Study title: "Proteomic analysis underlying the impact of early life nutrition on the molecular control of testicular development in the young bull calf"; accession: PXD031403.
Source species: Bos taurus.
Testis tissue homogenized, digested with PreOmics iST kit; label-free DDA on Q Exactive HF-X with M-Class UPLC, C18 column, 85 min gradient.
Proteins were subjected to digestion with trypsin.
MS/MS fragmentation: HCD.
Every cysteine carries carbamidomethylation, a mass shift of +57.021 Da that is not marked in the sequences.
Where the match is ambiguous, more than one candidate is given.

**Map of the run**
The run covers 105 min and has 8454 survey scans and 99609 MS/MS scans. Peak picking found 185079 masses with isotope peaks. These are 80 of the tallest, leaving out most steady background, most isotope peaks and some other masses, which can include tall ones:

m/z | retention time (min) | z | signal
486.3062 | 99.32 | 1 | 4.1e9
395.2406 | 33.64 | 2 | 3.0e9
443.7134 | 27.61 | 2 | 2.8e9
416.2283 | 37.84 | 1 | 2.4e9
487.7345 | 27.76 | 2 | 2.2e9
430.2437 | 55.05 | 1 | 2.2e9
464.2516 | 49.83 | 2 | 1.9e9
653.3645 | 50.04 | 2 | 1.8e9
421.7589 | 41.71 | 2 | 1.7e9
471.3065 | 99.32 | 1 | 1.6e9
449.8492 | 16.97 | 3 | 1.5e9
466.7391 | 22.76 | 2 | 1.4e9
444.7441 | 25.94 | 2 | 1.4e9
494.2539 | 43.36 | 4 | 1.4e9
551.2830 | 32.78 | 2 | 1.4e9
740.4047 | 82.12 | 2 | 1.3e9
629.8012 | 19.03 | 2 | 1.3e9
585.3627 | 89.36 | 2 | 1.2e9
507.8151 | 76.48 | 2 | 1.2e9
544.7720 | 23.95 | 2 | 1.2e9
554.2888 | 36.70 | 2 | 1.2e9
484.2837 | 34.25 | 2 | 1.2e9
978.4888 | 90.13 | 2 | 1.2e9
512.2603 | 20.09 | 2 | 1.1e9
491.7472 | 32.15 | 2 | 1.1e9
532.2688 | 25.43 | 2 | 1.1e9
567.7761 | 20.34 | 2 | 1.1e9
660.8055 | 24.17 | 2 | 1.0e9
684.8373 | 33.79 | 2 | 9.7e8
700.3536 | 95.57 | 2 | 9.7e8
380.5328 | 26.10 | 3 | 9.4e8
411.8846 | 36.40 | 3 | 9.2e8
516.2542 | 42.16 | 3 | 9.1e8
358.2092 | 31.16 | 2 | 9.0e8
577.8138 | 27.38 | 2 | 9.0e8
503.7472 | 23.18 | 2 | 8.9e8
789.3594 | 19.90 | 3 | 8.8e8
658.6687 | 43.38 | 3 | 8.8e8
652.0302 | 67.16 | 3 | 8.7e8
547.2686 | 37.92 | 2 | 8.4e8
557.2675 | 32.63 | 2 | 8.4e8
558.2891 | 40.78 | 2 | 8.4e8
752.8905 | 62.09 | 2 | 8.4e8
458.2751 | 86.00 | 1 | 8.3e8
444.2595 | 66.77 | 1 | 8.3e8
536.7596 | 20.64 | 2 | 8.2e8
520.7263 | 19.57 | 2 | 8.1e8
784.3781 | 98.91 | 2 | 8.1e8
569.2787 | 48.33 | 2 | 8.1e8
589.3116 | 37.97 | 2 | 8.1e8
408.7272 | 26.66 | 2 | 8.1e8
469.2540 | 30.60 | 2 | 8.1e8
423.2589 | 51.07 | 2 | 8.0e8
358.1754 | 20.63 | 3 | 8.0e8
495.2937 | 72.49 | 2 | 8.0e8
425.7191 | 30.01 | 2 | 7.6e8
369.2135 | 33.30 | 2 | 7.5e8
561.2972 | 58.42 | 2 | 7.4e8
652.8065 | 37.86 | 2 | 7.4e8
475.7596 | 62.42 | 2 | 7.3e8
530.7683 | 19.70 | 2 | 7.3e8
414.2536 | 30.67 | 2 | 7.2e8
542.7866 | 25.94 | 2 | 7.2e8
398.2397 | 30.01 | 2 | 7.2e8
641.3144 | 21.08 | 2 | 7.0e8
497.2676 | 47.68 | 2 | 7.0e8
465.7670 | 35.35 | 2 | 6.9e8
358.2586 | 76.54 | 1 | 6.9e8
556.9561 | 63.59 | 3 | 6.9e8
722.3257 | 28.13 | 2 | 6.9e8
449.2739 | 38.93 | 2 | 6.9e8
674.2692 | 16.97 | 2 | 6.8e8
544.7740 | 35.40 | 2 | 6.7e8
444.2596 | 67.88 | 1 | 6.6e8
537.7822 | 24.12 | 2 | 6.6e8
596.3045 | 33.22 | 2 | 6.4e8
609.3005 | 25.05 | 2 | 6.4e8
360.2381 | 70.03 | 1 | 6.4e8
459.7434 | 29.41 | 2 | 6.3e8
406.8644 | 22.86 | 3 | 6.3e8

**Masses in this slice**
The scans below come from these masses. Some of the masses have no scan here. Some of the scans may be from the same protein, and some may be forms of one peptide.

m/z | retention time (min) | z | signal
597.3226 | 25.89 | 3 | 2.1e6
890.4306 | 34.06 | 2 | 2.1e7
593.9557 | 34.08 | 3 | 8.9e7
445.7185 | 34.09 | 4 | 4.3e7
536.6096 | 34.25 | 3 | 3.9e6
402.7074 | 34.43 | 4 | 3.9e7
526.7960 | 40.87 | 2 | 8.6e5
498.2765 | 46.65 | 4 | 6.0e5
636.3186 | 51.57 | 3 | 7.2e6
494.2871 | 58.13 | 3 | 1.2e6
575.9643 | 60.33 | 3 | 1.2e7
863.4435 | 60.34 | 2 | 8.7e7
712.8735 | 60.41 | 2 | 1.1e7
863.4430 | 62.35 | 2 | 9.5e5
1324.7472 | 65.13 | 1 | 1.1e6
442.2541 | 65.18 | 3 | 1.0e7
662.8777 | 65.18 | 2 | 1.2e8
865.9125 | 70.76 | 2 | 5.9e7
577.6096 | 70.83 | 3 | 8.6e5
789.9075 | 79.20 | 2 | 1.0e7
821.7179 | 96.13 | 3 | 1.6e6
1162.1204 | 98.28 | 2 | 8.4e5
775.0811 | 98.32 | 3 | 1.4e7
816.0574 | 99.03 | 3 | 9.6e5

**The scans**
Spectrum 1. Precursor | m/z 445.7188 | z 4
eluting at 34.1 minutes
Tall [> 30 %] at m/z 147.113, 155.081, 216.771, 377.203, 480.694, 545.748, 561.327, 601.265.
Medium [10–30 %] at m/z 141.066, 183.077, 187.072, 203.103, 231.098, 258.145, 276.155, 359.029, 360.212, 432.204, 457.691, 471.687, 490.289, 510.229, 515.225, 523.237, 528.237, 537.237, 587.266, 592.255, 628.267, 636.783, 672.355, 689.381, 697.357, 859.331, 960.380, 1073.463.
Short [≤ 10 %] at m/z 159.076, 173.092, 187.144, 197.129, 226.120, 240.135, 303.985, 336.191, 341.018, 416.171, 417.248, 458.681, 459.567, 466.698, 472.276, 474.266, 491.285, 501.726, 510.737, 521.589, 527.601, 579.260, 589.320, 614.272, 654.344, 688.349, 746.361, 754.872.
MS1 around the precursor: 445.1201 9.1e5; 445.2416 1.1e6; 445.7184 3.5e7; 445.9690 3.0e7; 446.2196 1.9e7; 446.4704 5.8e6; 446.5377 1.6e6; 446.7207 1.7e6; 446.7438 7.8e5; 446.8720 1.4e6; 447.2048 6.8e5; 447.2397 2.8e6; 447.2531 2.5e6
Fragment assignments:
  147.113 y1 +K
  276.155 y2 +E
  377.203 y3 +T
  490.289 y4 +L
  561.327 y5 +A
  689.381 y6 +Q
  589.320 y10++
  697.357 y12++ +SE
  754.872 y13++ +D
  258.145 y2-H2O
  472.276 y4-H2O
  672.355 y6-NH3
  336.191 y6-H2O++
  688.349 y12-H2O++
  746.361 y13-NH3++
  183.077 b2-H2O
  859.331 b8-H2O
  960.380 b9-H2O
  480.694 b9-H2O++
  1073.463 b10-H2O
  537.237 b10-H2O++
  601.265 b11-H2O++
  636.783 b12-H2O++
  173.092 a2
  159.076 int(AD-CO)
  187.072 int(AD)
  203.103 int(TE-CO)
  231.098 int(TE)
Assignment: EAADSEHHTLQALTEK
Est. probability: 99%
Protein: Cytoskeleton associated protein 4 (CKAP4, F1ME65)

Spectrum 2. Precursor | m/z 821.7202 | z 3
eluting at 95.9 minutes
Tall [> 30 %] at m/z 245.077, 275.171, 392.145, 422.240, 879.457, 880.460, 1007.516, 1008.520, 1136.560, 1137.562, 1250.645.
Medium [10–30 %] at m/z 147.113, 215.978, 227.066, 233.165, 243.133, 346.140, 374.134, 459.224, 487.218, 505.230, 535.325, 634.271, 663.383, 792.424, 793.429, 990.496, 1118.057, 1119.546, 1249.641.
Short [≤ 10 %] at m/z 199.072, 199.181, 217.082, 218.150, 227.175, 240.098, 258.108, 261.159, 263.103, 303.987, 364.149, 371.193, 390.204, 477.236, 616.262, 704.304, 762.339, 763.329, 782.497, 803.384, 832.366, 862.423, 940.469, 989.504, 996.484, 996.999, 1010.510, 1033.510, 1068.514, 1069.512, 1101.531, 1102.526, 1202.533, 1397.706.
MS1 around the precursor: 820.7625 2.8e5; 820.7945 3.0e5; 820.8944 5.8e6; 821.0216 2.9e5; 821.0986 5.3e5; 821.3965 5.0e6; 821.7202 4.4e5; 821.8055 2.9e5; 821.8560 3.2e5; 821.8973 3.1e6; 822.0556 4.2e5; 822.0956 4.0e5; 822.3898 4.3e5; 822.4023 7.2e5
Fragment assignments: no ion series assigned
Assignment: no peptide assigned

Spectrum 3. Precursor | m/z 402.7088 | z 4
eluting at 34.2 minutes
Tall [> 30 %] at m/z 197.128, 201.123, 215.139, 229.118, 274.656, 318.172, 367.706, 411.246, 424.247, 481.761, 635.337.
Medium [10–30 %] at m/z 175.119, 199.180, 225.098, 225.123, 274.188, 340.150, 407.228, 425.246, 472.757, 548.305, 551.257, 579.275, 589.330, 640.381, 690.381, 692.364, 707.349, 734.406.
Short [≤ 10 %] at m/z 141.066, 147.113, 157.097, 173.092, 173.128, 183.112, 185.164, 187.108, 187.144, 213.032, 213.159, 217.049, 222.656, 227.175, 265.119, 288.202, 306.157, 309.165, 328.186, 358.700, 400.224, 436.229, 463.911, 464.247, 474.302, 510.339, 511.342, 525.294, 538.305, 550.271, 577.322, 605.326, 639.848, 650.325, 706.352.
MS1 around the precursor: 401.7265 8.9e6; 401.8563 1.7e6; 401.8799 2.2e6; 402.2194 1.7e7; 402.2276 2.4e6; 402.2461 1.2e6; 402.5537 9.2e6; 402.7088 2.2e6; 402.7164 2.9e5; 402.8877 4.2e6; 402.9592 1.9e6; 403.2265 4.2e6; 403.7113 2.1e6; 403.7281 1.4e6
Fragment assignments:
  175.119 y1 +R
  222.656 y3++ +IR
  400.224 y6++ +PEE
  525.294 y8++ +HL
  639.848 y11++ +SAA
  173.092 a2
Assignment: AEESAAHLPEEIRR
Est. probability: 90%
Protein: Cytoskeleton associated protein 4 (CKAP4, F1ME65)
Likely interfering peptide: ELDLVSHHVR, charge 3, m/z 402.22; its peaks: y2 274.188, y3 411.246, y4 548.305, y5 635.337, y6 734.406

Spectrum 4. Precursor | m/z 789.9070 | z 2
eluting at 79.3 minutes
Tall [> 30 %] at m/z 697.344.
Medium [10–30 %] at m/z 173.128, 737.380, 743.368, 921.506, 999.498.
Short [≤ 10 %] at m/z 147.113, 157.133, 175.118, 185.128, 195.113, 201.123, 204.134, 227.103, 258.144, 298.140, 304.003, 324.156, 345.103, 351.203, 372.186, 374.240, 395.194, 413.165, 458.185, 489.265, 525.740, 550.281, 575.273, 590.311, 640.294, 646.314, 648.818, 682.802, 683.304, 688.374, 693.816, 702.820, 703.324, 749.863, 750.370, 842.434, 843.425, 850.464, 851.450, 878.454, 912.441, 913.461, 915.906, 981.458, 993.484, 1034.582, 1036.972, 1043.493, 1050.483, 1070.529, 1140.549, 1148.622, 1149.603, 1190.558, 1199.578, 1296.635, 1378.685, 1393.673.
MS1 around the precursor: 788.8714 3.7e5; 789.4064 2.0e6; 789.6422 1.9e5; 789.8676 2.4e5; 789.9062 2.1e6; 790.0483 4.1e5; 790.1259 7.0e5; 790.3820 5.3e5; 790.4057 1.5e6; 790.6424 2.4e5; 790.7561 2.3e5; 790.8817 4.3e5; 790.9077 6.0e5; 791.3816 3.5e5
Fragment assignments:
  147.113 y1 +K
  374.240 y3 +VQ
  489.265 y4 +D
  590.311 y5 +T
  737.380 y6 +F
  850.464 y7 +I
  921.506 y8 +A
  1034.582 y9 +I
  1148.622 y10 +N
  1378.685 y12 +N[Deamidated]D
  201.123 b2 +SI
  842.434 b8
  258.144 y2-NH3
  298.140 b3-H2O
  413.165 b4-H2O
  640.294 b6-H2O
  173.128 a2
  345.103 int(N[Deamidated]DN)
  458.185 int(IN[Deamidated]DN)
Assignment: SIN[Deamidated]DNIAIFTDVQK
Est. probability: 70%
Alternative assignments: SINDN[Deamidated]IAIFTDVQK (25%)
Protein: Cytoskeleton associated protein 4 (CKAP4, F1ME65)

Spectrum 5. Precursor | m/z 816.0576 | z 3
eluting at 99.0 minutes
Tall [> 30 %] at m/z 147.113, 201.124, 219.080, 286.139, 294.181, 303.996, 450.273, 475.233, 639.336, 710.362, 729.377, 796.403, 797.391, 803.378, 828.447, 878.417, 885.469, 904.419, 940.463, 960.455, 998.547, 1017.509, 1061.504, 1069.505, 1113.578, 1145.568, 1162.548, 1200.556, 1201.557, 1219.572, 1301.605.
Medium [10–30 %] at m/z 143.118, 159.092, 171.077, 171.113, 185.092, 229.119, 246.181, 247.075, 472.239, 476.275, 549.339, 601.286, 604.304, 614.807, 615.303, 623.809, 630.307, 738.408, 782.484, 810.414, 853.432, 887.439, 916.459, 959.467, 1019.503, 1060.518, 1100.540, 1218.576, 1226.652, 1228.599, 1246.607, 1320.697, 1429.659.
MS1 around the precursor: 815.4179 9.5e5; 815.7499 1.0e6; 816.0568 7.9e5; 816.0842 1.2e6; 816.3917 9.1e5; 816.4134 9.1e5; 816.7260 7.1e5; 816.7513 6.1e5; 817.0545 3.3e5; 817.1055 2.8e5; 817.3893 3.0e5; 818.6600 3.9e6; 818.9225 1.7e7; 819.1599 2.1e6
Fragment assignments:
  147.113 y1 +K
  246.181 y2 +V
  476.275 y4 +TE
  639.336 y5 +Y
  738.408 y6 +V
  853.432 y7 +D
  940.463 y8 +S
  1069.505 y9 +E
  1200.556 y10 +M
  1301.605 y11 +T
  1429.659 y12 +Q
  1100.540 y19++
  247.075 b2 +DM
  803.378 b7
  904.419 b8 +T
  1017.509 b9 +I
  1145.568 b10 +Q
  1246.607 b11 +T
  623.809 b11++
  1228.599 b11-H2O
  614.807 b11-H2O++
  615.303 b11-NH3++
  219.080 a2
Assignment: DMEALRSTIQTMESDVYTEVK
Est. probability: 99%
Protein: Cytoskeleton associated protein 4 (CKAP4, F1ME65)
Likely interfering peptide: KEDVGTVVGIDLGTTYSCVGVFK, charge 3, m/z 815.42; its peaks: y2 294.181, y4 450.273, b4 472.239, y5 549.339, b6 630.307, b7 729.377, y7 796.403, b8 828.447, b9 885.469, y8 959.467, b10 998.547, y9 1060.518, b11 1113.578

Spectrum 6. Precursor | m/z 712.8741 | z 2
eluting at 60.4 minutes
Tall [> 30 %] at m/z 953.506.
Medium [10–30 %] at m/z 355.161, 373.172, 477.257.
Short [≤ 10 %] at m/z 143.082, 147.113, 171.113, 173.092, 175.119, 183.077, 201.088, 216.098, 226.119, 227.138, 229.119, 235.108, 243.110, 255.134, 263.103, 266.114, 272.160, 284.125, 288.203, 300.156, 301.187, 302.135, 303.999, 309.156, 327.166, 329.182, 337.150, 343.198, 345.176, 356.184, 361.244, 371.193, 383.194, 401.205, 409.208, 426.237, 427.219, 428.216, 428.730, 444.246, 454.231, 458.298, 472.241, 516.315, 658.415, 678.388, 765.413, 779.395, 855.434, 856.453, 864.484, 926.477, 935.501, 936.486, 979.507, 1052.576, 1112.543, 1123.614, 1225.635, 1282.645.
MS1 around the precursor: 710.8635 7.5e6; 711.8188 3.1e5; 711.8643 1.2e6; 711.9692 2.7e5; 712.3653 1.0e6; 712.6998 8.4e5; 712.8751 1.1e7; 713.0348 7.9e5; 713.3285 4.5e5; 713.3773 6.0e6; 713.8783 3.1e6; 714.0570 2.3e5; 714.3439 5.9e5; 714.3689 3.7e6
Fragment assignments:
  175.119 y1 +R
  516.315 y4 +LLD
  856.453 y7 +PQD
  428.730 y7++
  953.506 y8 +P
  477.257 y8++
  1052.576 y9 +V
  1123.614 y10 +A
  201.088 b2 +EA
  302.135 b3 +T
  373.172 b4 +A
  472.241 b5 +V
  935.501 y8-H2O
  936.486 y8-NH3
  183.077 b2-H2O
  284.125 b3-H2O
  355.161 b4-H2O
  454.231 b5-H2O
  173.092 a2
  345.176 a4
  444.246 a5
  171.113 int(AV)
  226.119 int(PQ)
  229.119 int(DL)
  272.160 int(TAV)
  343.198 int(ATAV)
Assignment: EATAVPPQDLLDR
Est. probability: 98%
Protein: Cytoskeleton associated protein 4 (CKAP4, F1ME65)

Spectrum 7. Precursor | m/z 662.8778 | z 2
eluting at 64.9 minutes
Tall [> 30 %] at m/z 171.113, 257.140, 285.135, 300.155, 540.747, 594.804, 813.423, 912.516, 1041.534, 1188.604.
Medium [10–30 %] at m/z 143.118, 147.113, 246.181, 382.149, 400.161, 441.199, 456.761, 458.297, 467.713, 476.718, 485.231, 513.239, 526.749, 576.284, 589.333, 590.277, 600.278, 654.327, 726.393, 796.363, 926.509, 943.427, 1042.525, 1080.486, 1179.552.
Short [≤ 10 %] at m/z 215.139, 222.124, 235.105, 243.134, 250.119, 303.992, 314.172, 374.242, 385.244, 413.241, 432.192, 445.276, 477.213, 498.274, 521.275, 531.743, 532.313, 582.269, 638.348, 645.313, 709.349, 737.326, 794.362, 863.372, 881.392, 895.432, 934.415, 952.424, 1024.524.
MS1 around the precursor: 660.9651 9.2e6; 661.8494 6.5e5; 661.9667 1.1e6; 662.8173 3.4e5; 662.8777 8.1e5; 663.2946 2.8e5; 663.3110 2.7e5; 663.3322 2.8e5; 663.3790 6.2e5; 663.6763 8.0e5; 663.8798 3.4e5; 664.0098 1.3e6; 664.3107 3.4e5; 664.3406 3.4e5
Fragment assignments:
  147.113 y1 +K
  912.516 y9
  456.761 y9++
  171.113 b2 +VA
  300.155 b3 +E
  413.241 b4 +L
  638.348 b7 +PGA
  143.118 a2
  385.244 a4
Assignment: VAELPGAVEALQK
Est. probability: 90%
Protein: Cytoskeleton associated protein 4 (CKAP4, F1ME65)

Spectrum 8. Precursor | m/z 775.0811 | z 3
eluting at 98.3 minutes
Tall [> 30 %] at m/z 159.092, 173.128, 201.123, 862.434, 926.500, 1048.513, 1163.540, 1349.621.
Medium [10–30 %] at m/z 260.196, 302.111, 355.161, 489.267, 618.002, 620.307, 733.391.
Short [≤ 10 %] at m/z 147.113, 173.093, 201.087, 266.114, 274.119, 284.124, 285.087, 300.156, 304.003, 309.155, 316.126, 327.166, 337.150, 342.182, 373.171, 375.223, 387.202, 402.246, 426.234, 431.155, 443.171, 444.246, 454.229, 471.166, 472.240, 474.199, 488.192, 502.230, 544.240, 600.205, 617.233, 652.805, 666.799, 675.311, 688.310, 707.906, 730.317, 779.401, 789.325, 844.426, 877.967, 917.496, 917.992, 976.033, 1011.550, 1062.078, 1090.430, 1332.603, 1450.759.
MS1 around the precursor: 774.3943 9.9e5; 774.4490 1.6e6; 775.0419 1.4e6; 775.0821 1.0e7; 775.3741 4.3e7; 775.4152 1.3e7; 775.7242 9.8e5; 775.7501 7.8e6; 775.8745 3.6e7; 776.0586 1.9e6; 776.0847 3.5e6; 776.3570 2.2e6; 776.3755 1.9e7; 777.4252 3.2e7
Against scan 6, this peptide measures about 898.49 Da heavier. Recurring here: scan 6's b2, b4 and b5. Shifted by that mass, divided by the ion's charge: scan 6's y7++ to 877.967 (y15++ here), y8++ to 926.500 (y16++ here).
Fragment assignments:
  402.246 y3 +NLR
  917.496 y8
  707.906 y12++
  877.967 y15++ +PQD
  926.500 y16++ +P
  976.033 y17++ +V
  1011.550 y18++ +A
  1062.078 y19++ +T
  201.087 b2 +EA
  373.171 b4 +TA
  472.240 b5 +V
  917.992 y16-NH3++
  284.124 b3-H2O
  355.161 b4-H2O
  454.229 b5-H2O
  173.093 a2
  444.246 a5
Assignment: EATAVPPQDLLDRLSSLDNLR
Est. probability: 90%
Protein: Cytoskeleton associated protein 4 (CKAP4, F1ME65)

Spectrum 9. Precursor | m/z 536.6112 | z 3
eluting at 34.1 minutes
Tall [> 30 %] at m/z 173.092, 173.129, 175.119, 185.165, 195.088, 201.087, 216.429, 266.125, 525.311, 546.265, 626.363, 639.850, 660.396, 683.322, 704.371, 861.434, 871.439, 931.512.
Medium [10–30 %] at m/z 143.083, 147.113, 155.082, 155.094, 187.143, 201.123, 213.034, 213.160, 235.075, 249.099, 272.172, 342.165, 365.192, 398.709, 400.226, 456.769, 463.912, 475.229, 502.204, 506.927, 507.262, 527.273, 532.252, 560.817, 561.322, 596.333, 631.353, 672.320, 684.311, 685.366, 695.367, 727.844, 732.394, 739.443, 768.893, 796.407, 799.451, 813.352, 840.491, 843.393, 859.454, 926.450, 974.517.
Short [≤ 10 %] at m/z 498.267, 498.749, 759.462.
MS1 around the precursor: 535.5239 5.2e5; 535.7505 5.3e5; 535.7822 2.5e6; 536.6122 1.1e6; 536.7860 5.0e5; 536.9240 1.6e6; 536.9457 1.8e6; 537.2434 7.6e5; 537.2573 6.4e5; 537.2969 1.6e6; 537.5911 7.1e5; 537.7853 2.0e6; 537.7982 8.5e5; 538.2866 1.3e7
Same neutral mass as scan 3, at another charge and at about the same time. Recurring here: scan 3's y1, y6++ and y11++.
Fragment assignments:
  175.119 y1 +R
  799.451 y6
  400.226 y6++
  456.769 y7++ +L
  560.817 y9++ +AH
  596.333 y10++ +A
  639.850 y11++ +S
  704.371 y12++ +E
  768.893 y13++ +E
  201.087 b2 +AE
  685.366 y5-NH3
  695.367 y12-H2O++
  173.092 a2
  561.322 y9++ isotope
Assignment: AEESAAHLPEEIRR
Est. probability: 99%
Protein: Cytoskeleton associated protein 4 (CKAP4, F1ME65)
Likely interfering peptide: HQAFEAELHANADR, charge 3, m/z 536.93; its peaks: b2 266.125, y4 475.229, y5 546.265, y6 683.322, b6 684.311, y7 796.407, b7 813.352

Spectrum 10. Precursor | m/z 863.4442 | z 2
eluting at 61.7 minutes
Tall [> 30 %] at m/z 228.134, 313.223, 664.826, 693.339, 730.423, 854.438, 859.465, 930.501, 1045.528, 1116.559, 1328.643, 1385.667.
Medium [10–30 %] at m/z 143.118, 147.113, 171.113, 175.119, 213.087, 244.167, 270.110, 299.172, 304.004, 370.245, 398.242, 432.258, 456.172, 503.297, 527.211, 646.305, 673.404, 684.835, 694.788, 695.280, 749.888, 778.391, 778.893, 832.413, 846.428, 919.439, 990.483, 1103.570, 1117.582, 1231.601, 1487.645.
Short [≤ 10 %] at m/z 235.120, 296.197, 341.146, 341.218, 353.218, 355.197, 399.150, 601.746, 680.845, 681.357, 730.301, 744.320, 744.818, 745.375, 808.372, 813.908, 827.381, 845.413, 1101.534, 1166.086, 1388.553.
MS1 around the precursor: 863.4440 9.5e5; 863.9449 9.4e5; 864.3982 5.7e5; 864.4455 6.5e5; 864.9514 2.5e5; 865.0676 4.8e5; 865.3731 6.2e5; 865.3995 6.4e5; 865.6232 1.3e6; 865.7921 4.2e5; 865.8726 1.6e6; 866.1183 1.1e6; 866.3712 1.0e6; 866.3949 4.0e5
Fragment assignments:
  175.119 y1 +R
  432.258 y4 +GTV
  503.297 y5 +A
  673.404 y7 +GL
  730.423 y8 +G
  859.465 y9 +E
  930.501 y10 +A
  1045.528 y11 +D
  1116.559 y12 +A
  1231.601 y13 +D
  1328.643 y14 +P
  664.826 y14++
  1385.667 y15 +G
  693.339 y15++
  778.391 y17++ +GL
  813.908 y18++ +A
  171.113 b2 +VA
  228.134 b3 +G
  341.218 b4 +L
  398.242 b5 +G
  681.357 b8 +PDA
  143.118 a2
  313.223 a4
  370.245 a5
  854.438 precursor-H2O++
  213.087 int(PD)
  270.110 int(GPD)
  299.172 int(AGLG)
  341.146 int(GPDA)
  399.150 int(PDAD)
  778.893 y17++ isotope
Assignment: VAGLGPDADAEGGLAGTVR
Est. probability: 99%
Protein: Cytoskeleton associated protein 4 (CKAP4, F1ME65)
Likely interfering peptide: GAESEDARQEEADVLASSVSDAEPK, charge 3, m/z 864.07; its peaks: y1 147.113, y2 244.167, y6 646.305, y7 745.375, y9 919.439, b13 1388.553

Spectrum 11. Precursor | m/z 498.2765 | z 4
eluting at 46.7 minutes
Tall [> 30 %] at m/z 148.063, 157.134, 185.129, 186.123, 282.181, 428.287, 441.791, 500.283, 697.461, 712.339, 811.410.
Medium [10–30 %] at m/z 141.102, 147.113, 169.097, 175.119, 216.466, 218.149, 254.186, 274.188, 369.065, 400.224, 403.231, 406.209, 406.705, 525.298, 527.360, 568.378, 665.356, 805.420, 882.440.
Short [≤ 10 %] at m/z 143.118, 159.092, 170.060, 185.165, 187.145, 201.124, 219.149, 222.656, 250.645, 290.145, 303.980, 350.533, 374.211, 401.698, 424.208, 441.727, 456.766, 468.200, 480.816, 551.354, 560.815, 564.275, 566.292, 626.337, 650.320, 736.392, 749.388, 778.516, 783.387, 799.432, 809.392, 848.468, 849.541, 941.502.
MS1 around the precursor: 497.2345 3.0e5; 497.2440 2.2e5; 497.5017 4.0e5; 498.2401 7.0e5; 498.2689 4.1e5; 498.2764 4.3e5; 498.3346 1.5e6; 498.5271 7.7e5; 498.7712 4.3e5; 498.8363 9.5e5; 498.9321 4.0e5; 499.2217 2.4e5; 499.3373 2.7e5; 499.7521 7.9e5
Against scan 9, the neutral mass is about 382.27 Da heavier. The peaks in common include scan 9's y1, y7++ and y9++.
Fragment assignments:
  175.119 y1 +R
  222.656 y3++ +IR
  456.766 y7++
  525.298 y8++ +H
  350.533 y8+++
  560.815 y9++ +A
  374.211 y9+++
  626.337 y16+++
  799.432 b7
  400.224 b7++
  941.502 b9 +AA
  219.149 b4-NH3++
Assignment: ILRAEESAAHLPEEIRR
Est. probability: 90%
Protein: Cytoskeleton associated protein 4 (CKAP4, F1ME65)

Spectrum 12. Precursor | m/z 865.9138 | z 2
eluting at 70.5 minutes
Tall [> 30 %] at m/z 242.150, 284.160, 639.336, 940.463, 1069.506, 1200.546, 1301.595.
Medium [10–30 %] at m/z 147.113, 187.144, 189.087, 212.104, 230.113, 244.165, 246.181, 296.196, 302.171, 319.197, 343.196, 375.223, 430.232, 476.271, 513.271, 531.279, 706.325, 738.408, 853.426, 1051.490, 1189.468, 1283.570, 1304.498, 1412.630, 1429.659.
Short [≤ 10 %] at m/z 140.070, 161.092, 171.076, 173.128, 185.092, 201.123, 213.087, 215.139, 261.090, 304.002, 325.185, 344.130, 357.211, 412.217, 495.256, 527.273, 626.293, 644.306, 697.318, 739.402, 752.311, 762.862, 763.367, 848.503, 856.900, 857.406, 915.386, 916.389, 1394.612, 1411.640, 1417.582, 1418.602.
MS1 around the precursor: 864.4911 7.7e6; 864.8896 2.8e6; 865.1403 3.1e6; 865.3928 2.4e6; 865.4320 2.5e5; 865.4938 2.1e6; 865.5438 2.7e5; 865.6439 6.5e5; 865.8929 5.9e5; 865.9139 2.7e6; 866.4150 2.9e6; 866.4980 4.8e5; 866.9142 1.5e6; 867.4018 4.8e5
Relative to scan 5, the neutral mass is about 715.34 Da lighter. Shared peaks include that scan's y5, y6, y7, y8, y9, y10, y11 and y12. Shifted by that mass: that scan's b8 to 189.087 (b2 here), b9 to 302.171 (b3 here), b10 to 430.232 (b4 here), b11 to 531.279 (b5 here).
Fragment assignments:
  147.113 y1 +K
  246.181 y2 +V
  375.223 y3 +E
  476.271 y4 +T
  639.336 y5 +Y
  738.408 y6 +V
  853.426 y7 +D
  940.463 y8 +S
  1069.506 y9 +E
  1200.546 y10 +M
  1301.595 y11 +T
  1429.659 y12 +Q
  189.087 b2 +ST
  302.171 b3 +I
  430.232 b4 +Q
  531.279 b5 +T
  357.211 y3-H2O
  1051.490 y9-H2O
  1411.640 y12-H2O
  1412.630 y12-NH3
  706.325 y12-H2O++
  762.862 y13-H2O++
  171.076 b2-H2O
  284.160 b3-H2O
  412.217 b4-H2O
  513.271 b5-H2O
  644.306 b6-H2O
  161.092 a2
  856.900 precursor-H2O++
  857.406 precursor-NH3++
  187.144 int(TI-CO)
  212.104 int(QT-H2O)
  215.139 int(TI)
  230.113 int(QT)
  242.150 int(IQ)
  261.090 int(ME)
  325.185 int(TIQ-H2O)
  343.196 int(TIQ)
  763.367 y13-H2O++ isotope
Assignment: STIQTMESDVYTEVK
Est. probability: 99%
Protein: Cytoskeleton associated protein 4 (CKAP4, F1ME65)

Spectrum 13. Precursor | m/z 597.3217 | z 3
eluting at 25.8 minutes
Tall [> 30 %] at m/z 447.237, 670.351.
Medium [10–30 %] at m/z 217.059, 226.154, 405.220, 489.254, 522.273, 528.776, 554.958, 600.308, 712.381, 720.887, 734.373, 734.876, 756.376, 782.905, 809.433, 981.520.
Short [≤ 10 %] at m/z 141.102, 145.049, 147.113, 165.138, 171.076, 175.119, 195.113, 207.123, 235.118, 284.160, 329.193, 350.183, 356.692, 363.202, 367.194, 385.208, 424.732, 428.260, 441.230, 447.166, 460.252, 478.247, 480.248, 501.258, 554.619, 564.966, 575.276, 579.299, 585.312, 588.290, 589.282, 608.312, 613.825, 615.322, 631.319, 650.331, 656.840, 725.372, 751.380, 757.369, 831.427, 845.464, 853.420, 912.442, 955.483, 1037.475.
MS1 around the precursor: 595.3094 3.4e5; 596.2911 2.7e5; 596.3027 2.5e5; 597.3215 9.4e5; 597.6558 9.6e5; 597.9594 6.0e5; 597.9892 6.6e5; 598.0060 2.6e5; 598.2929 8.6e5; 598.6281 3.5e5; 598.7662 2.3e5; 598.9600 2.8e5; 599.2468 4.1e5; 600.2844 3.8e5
Fragment assignments:
  350.183 y3 +PHP
  615.322 y6 +PPA
  712.381 y7 +P
  356.692 y7++
  809.433 y8 +P
  405.220 y8++
  650.331 y12++
  734.373 y14++ +PA
  782.905 y15++ +P
  522.273 y15+++
  831.427 y16++ +P
  554.619 y16+++
  226.154 b2 +KP
  981.520 b9
  720.887 b14++
  235.118 y2-H2O
  363.202 int(PPPA)
  460.252 int(PPPAP)
  588.290 int(PQQHP)
  554.958 y16+++ isotope
  734.876 y14++ isotope
Assignment: KPPPAPQQHPPPPAPHP
Est. probability: 98%
Protein: Cytoskeleton associated protein 4 (CKAP4, F1ME65)

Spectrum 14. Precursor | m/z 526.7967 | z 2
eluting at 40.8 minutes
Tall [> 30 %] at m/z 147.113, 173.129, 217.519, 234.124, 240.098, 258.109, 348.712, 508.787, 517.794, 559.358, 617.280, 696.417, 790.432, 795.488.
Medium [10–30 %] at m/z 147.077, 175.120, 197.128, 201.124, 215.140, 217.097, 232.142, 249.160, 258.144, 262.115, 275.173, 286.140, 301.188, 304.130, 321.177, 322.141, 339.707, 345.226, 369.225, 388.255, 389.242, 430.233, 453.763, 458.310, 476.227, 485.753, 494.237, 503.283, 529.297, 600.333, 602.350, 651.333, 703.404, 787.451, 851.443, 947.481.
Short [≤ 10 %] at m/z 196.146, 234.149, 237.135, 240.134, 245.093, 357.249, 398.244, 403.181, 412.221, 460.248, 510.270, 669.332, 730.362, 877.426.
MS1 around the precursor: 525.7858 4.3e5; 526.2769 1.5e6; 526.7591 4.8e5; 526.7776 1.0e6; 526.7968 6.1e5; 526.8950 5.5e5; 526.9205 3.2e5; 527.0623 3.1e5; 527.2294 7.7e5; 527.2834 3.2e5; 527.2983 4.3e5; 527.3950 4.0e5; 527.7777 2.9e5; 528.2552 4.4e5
Fragment assignments:
  175.120 y1 +R
  232.142 y2 +G
  345.226 y3 +L
  458.310 y4 +L
  559.358 y5 +T
  696.417 y6 +H
  348.712 y6++
  795.488 y7 +V
  398.244 y7++
  258.109 b2 +EQ
  494.237 b4 +VH
  339.707 y6-H2O++
  389.242 y7-H2O++
  453.763 y8-NH3++
  240.098 b2-H2O
  476.227 b4-H2O
  517.794 precursor-H2O++
Assignment: EQVHTLLGR
Est. probability: 99%
Protein: Cytoskeleton associated protein 4 (CKAP4, F1ME65)

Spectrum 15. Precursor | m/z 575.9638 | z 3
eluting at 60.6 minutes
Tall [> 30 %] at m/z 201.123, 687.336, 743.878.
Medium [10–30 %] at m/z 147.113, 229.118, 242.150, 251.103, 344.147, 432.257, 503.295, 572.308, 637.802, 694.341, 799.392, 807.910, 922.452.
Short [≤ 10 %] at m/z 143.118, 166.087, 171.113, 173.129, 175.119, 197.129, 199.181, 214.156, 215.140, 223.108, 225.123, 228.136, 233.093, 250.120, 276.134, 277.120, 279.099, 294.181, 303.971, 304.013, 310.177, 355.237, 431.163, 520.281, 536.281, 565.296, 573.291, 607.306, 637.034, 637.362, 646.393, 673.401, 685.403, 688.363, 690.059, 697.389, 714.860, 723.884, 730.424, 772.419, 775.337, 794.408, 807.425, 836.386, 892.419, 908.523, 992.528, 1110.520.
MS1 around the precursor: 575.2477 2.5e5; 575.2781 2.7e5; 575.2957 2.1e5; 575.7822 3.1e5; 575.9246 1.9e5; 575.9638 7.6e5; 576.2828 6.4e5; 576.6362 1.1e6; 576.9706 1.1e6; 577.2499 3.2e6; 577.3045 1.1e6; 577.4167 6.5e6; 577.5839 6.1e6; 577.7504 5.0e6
The same neutral mass as scan 10, at another charge. Recurring here: that scan's b2, b3, y1, y4, y5, y7 and y8.
Fragment assignments:
  175.119 y1 +R
  432.257 y4 +GTV
  503.295 y5 +A
  673.401 y7 +GL
  730.424 y8 +G
  171.113 b2 +VA
  228.136 b3 +G
  1110.520 b13
  143.118 a2
Assignment: VAGLGPDADAEGGLAGTVR
Est. probability: 90%
Protein: Cytoskeleton associated protein 4 (CKAP4, F1ME65)
Likely interfering peptide: DIDISSPEFK, charge 2, m/z 575.79; its peaks: y1 147.113, b2 229.118, y2 294.181, b3 344.147, y4 520.281, y5 607.306, y6 694.341, y7 807.425, y8 922.452

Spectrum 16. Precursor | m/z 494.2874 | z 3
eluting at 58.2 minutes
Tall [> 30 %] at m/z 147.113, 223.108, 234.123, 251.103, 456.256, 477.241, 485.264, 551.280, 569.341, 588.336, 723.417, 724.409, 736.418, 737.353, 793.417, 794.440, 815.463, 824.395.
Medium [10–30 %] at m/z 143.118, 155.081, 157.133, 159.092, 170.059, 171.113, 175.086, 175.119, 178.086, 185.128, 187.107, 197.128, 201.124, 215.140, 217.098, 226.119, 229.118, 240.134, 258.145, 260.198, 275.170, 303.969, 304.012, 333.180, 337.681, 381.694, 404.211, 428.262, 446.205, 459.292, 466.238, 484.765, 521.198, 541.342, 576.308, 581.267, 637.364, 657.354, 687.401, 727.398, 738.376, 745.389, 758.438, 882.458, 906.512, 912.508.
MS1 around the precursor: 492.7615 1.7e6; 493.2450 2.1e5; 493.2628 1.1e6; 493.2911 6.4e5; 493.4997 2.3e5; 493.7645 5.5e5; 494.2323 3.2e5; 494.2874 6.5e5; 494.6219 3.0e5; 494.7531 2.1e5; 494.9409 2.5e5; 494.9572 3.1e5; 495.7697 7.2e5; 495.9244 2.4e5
Relative to scan 7, the neutral mass is about 156.10 Da heavier. The peaks in common include that scan's y1 and y9. Moved by the same mass: that scan's b3 to 456.256 (b4 here), b4 to 569.341 (b5 here), b7 to 794.440 (b8 here).
Fragment assignments:
  147.113 y1 +K
  275.170 y2 +Q
  459.292 y4 +AL
  588.336 y5 +E
  687.401 y6 +V
  758.438 y7 +A
  815.463 y8 +G
  912.508 y9 +P
  456.256 b4
  569.341 b5 +L
  723.417 b7 +PG
  794.440 b8 +A
  258.145 y2-NH3
  428.262 a4
  541.342 a5
  226.119 int(PGA)
Assignment: RVAELPGAVEALQK
Est. probability: 99%
Protein: Cytoskeleton associated protein 4 (CKAP4, F1ME65)

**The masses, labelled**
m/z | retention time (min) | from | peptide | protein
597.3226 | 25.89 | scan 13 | KPPPAPQQHPPPPAPHP | CKAP4
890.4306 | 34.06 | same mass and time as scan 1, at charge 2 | EAADSEHHTLQALTEK | CKAP4
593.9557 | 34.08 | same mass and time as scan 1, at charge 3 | EAADSEHHTLQALTEK | CKAP4
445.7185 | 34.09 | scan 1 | EAADSEHHTLQALTEK | CKAP4
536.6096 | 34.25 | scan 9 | AEESAAHLPEEIRR | CKAP4
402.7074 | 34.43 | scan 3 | AEESAAHLPEEIRR | CKAP4
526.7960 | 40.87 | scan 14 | EQVHTLLGR | CKAP4
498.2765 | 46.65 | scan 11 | ILRAEESAAHLPEEIRR | CKAP4
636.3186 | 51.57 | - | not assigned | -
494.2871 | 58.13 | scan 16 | RVAELPGAVEALQK | CKAP4
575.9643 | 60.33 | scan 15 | VAGLGPDADAEGGLAGTVR | CKAP4
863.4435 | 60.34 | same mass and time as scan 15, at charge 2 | VAGLGPDADAEGGLAGTVR | CKAP4
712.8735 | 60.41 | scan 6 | EATAVPPQDLLDR | CKAP4
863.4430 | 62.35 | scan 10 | VAGLGPDADAEGGLAGTVR | CKAP4
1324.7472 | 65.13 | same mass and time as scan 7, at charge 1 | VAELPGAVEALQK | CKAP4
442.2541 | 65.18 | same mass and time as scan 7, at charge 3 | VAELPGAVEALQK | CKAP4
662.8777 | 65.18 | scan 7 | VAELPGAVEALQK | CKAP4
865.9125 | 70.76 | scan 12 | STIQTMESDVYTEVK | CKAP4
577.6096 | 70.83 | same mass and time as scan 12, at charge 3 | STIQTMESDVYTEVK | CKAP4
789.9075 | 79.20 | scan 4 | SIN[Deamidated]DNIAIFTDVQK (site uncertain) | CKAP4
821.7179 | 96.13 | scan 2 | not assigned | -
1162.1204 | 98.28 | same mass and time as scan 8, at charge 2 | EATAVPPQDLLDRLSSLDNLR | CKAP4
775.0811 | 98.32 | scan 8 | EATAVPPQDLLDRLSSLDNLR | CKAP4
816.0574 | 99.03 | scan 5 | DMEALRSTIQTMESDVYTEVK | CKAP4

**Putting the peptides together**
- Scans 1, 3, 4, 5, 6, 7, 8, 9, 10, 11, 12, 13, 14, 15 and 16: 13 peptides of Cytoskeleton associated protein 4 (CKAP4, F1ME65). These scans cover residues 35-51, 237-250, 296-316, 330-362, 445-463, 482-495 and 498-527 of its 589 residues.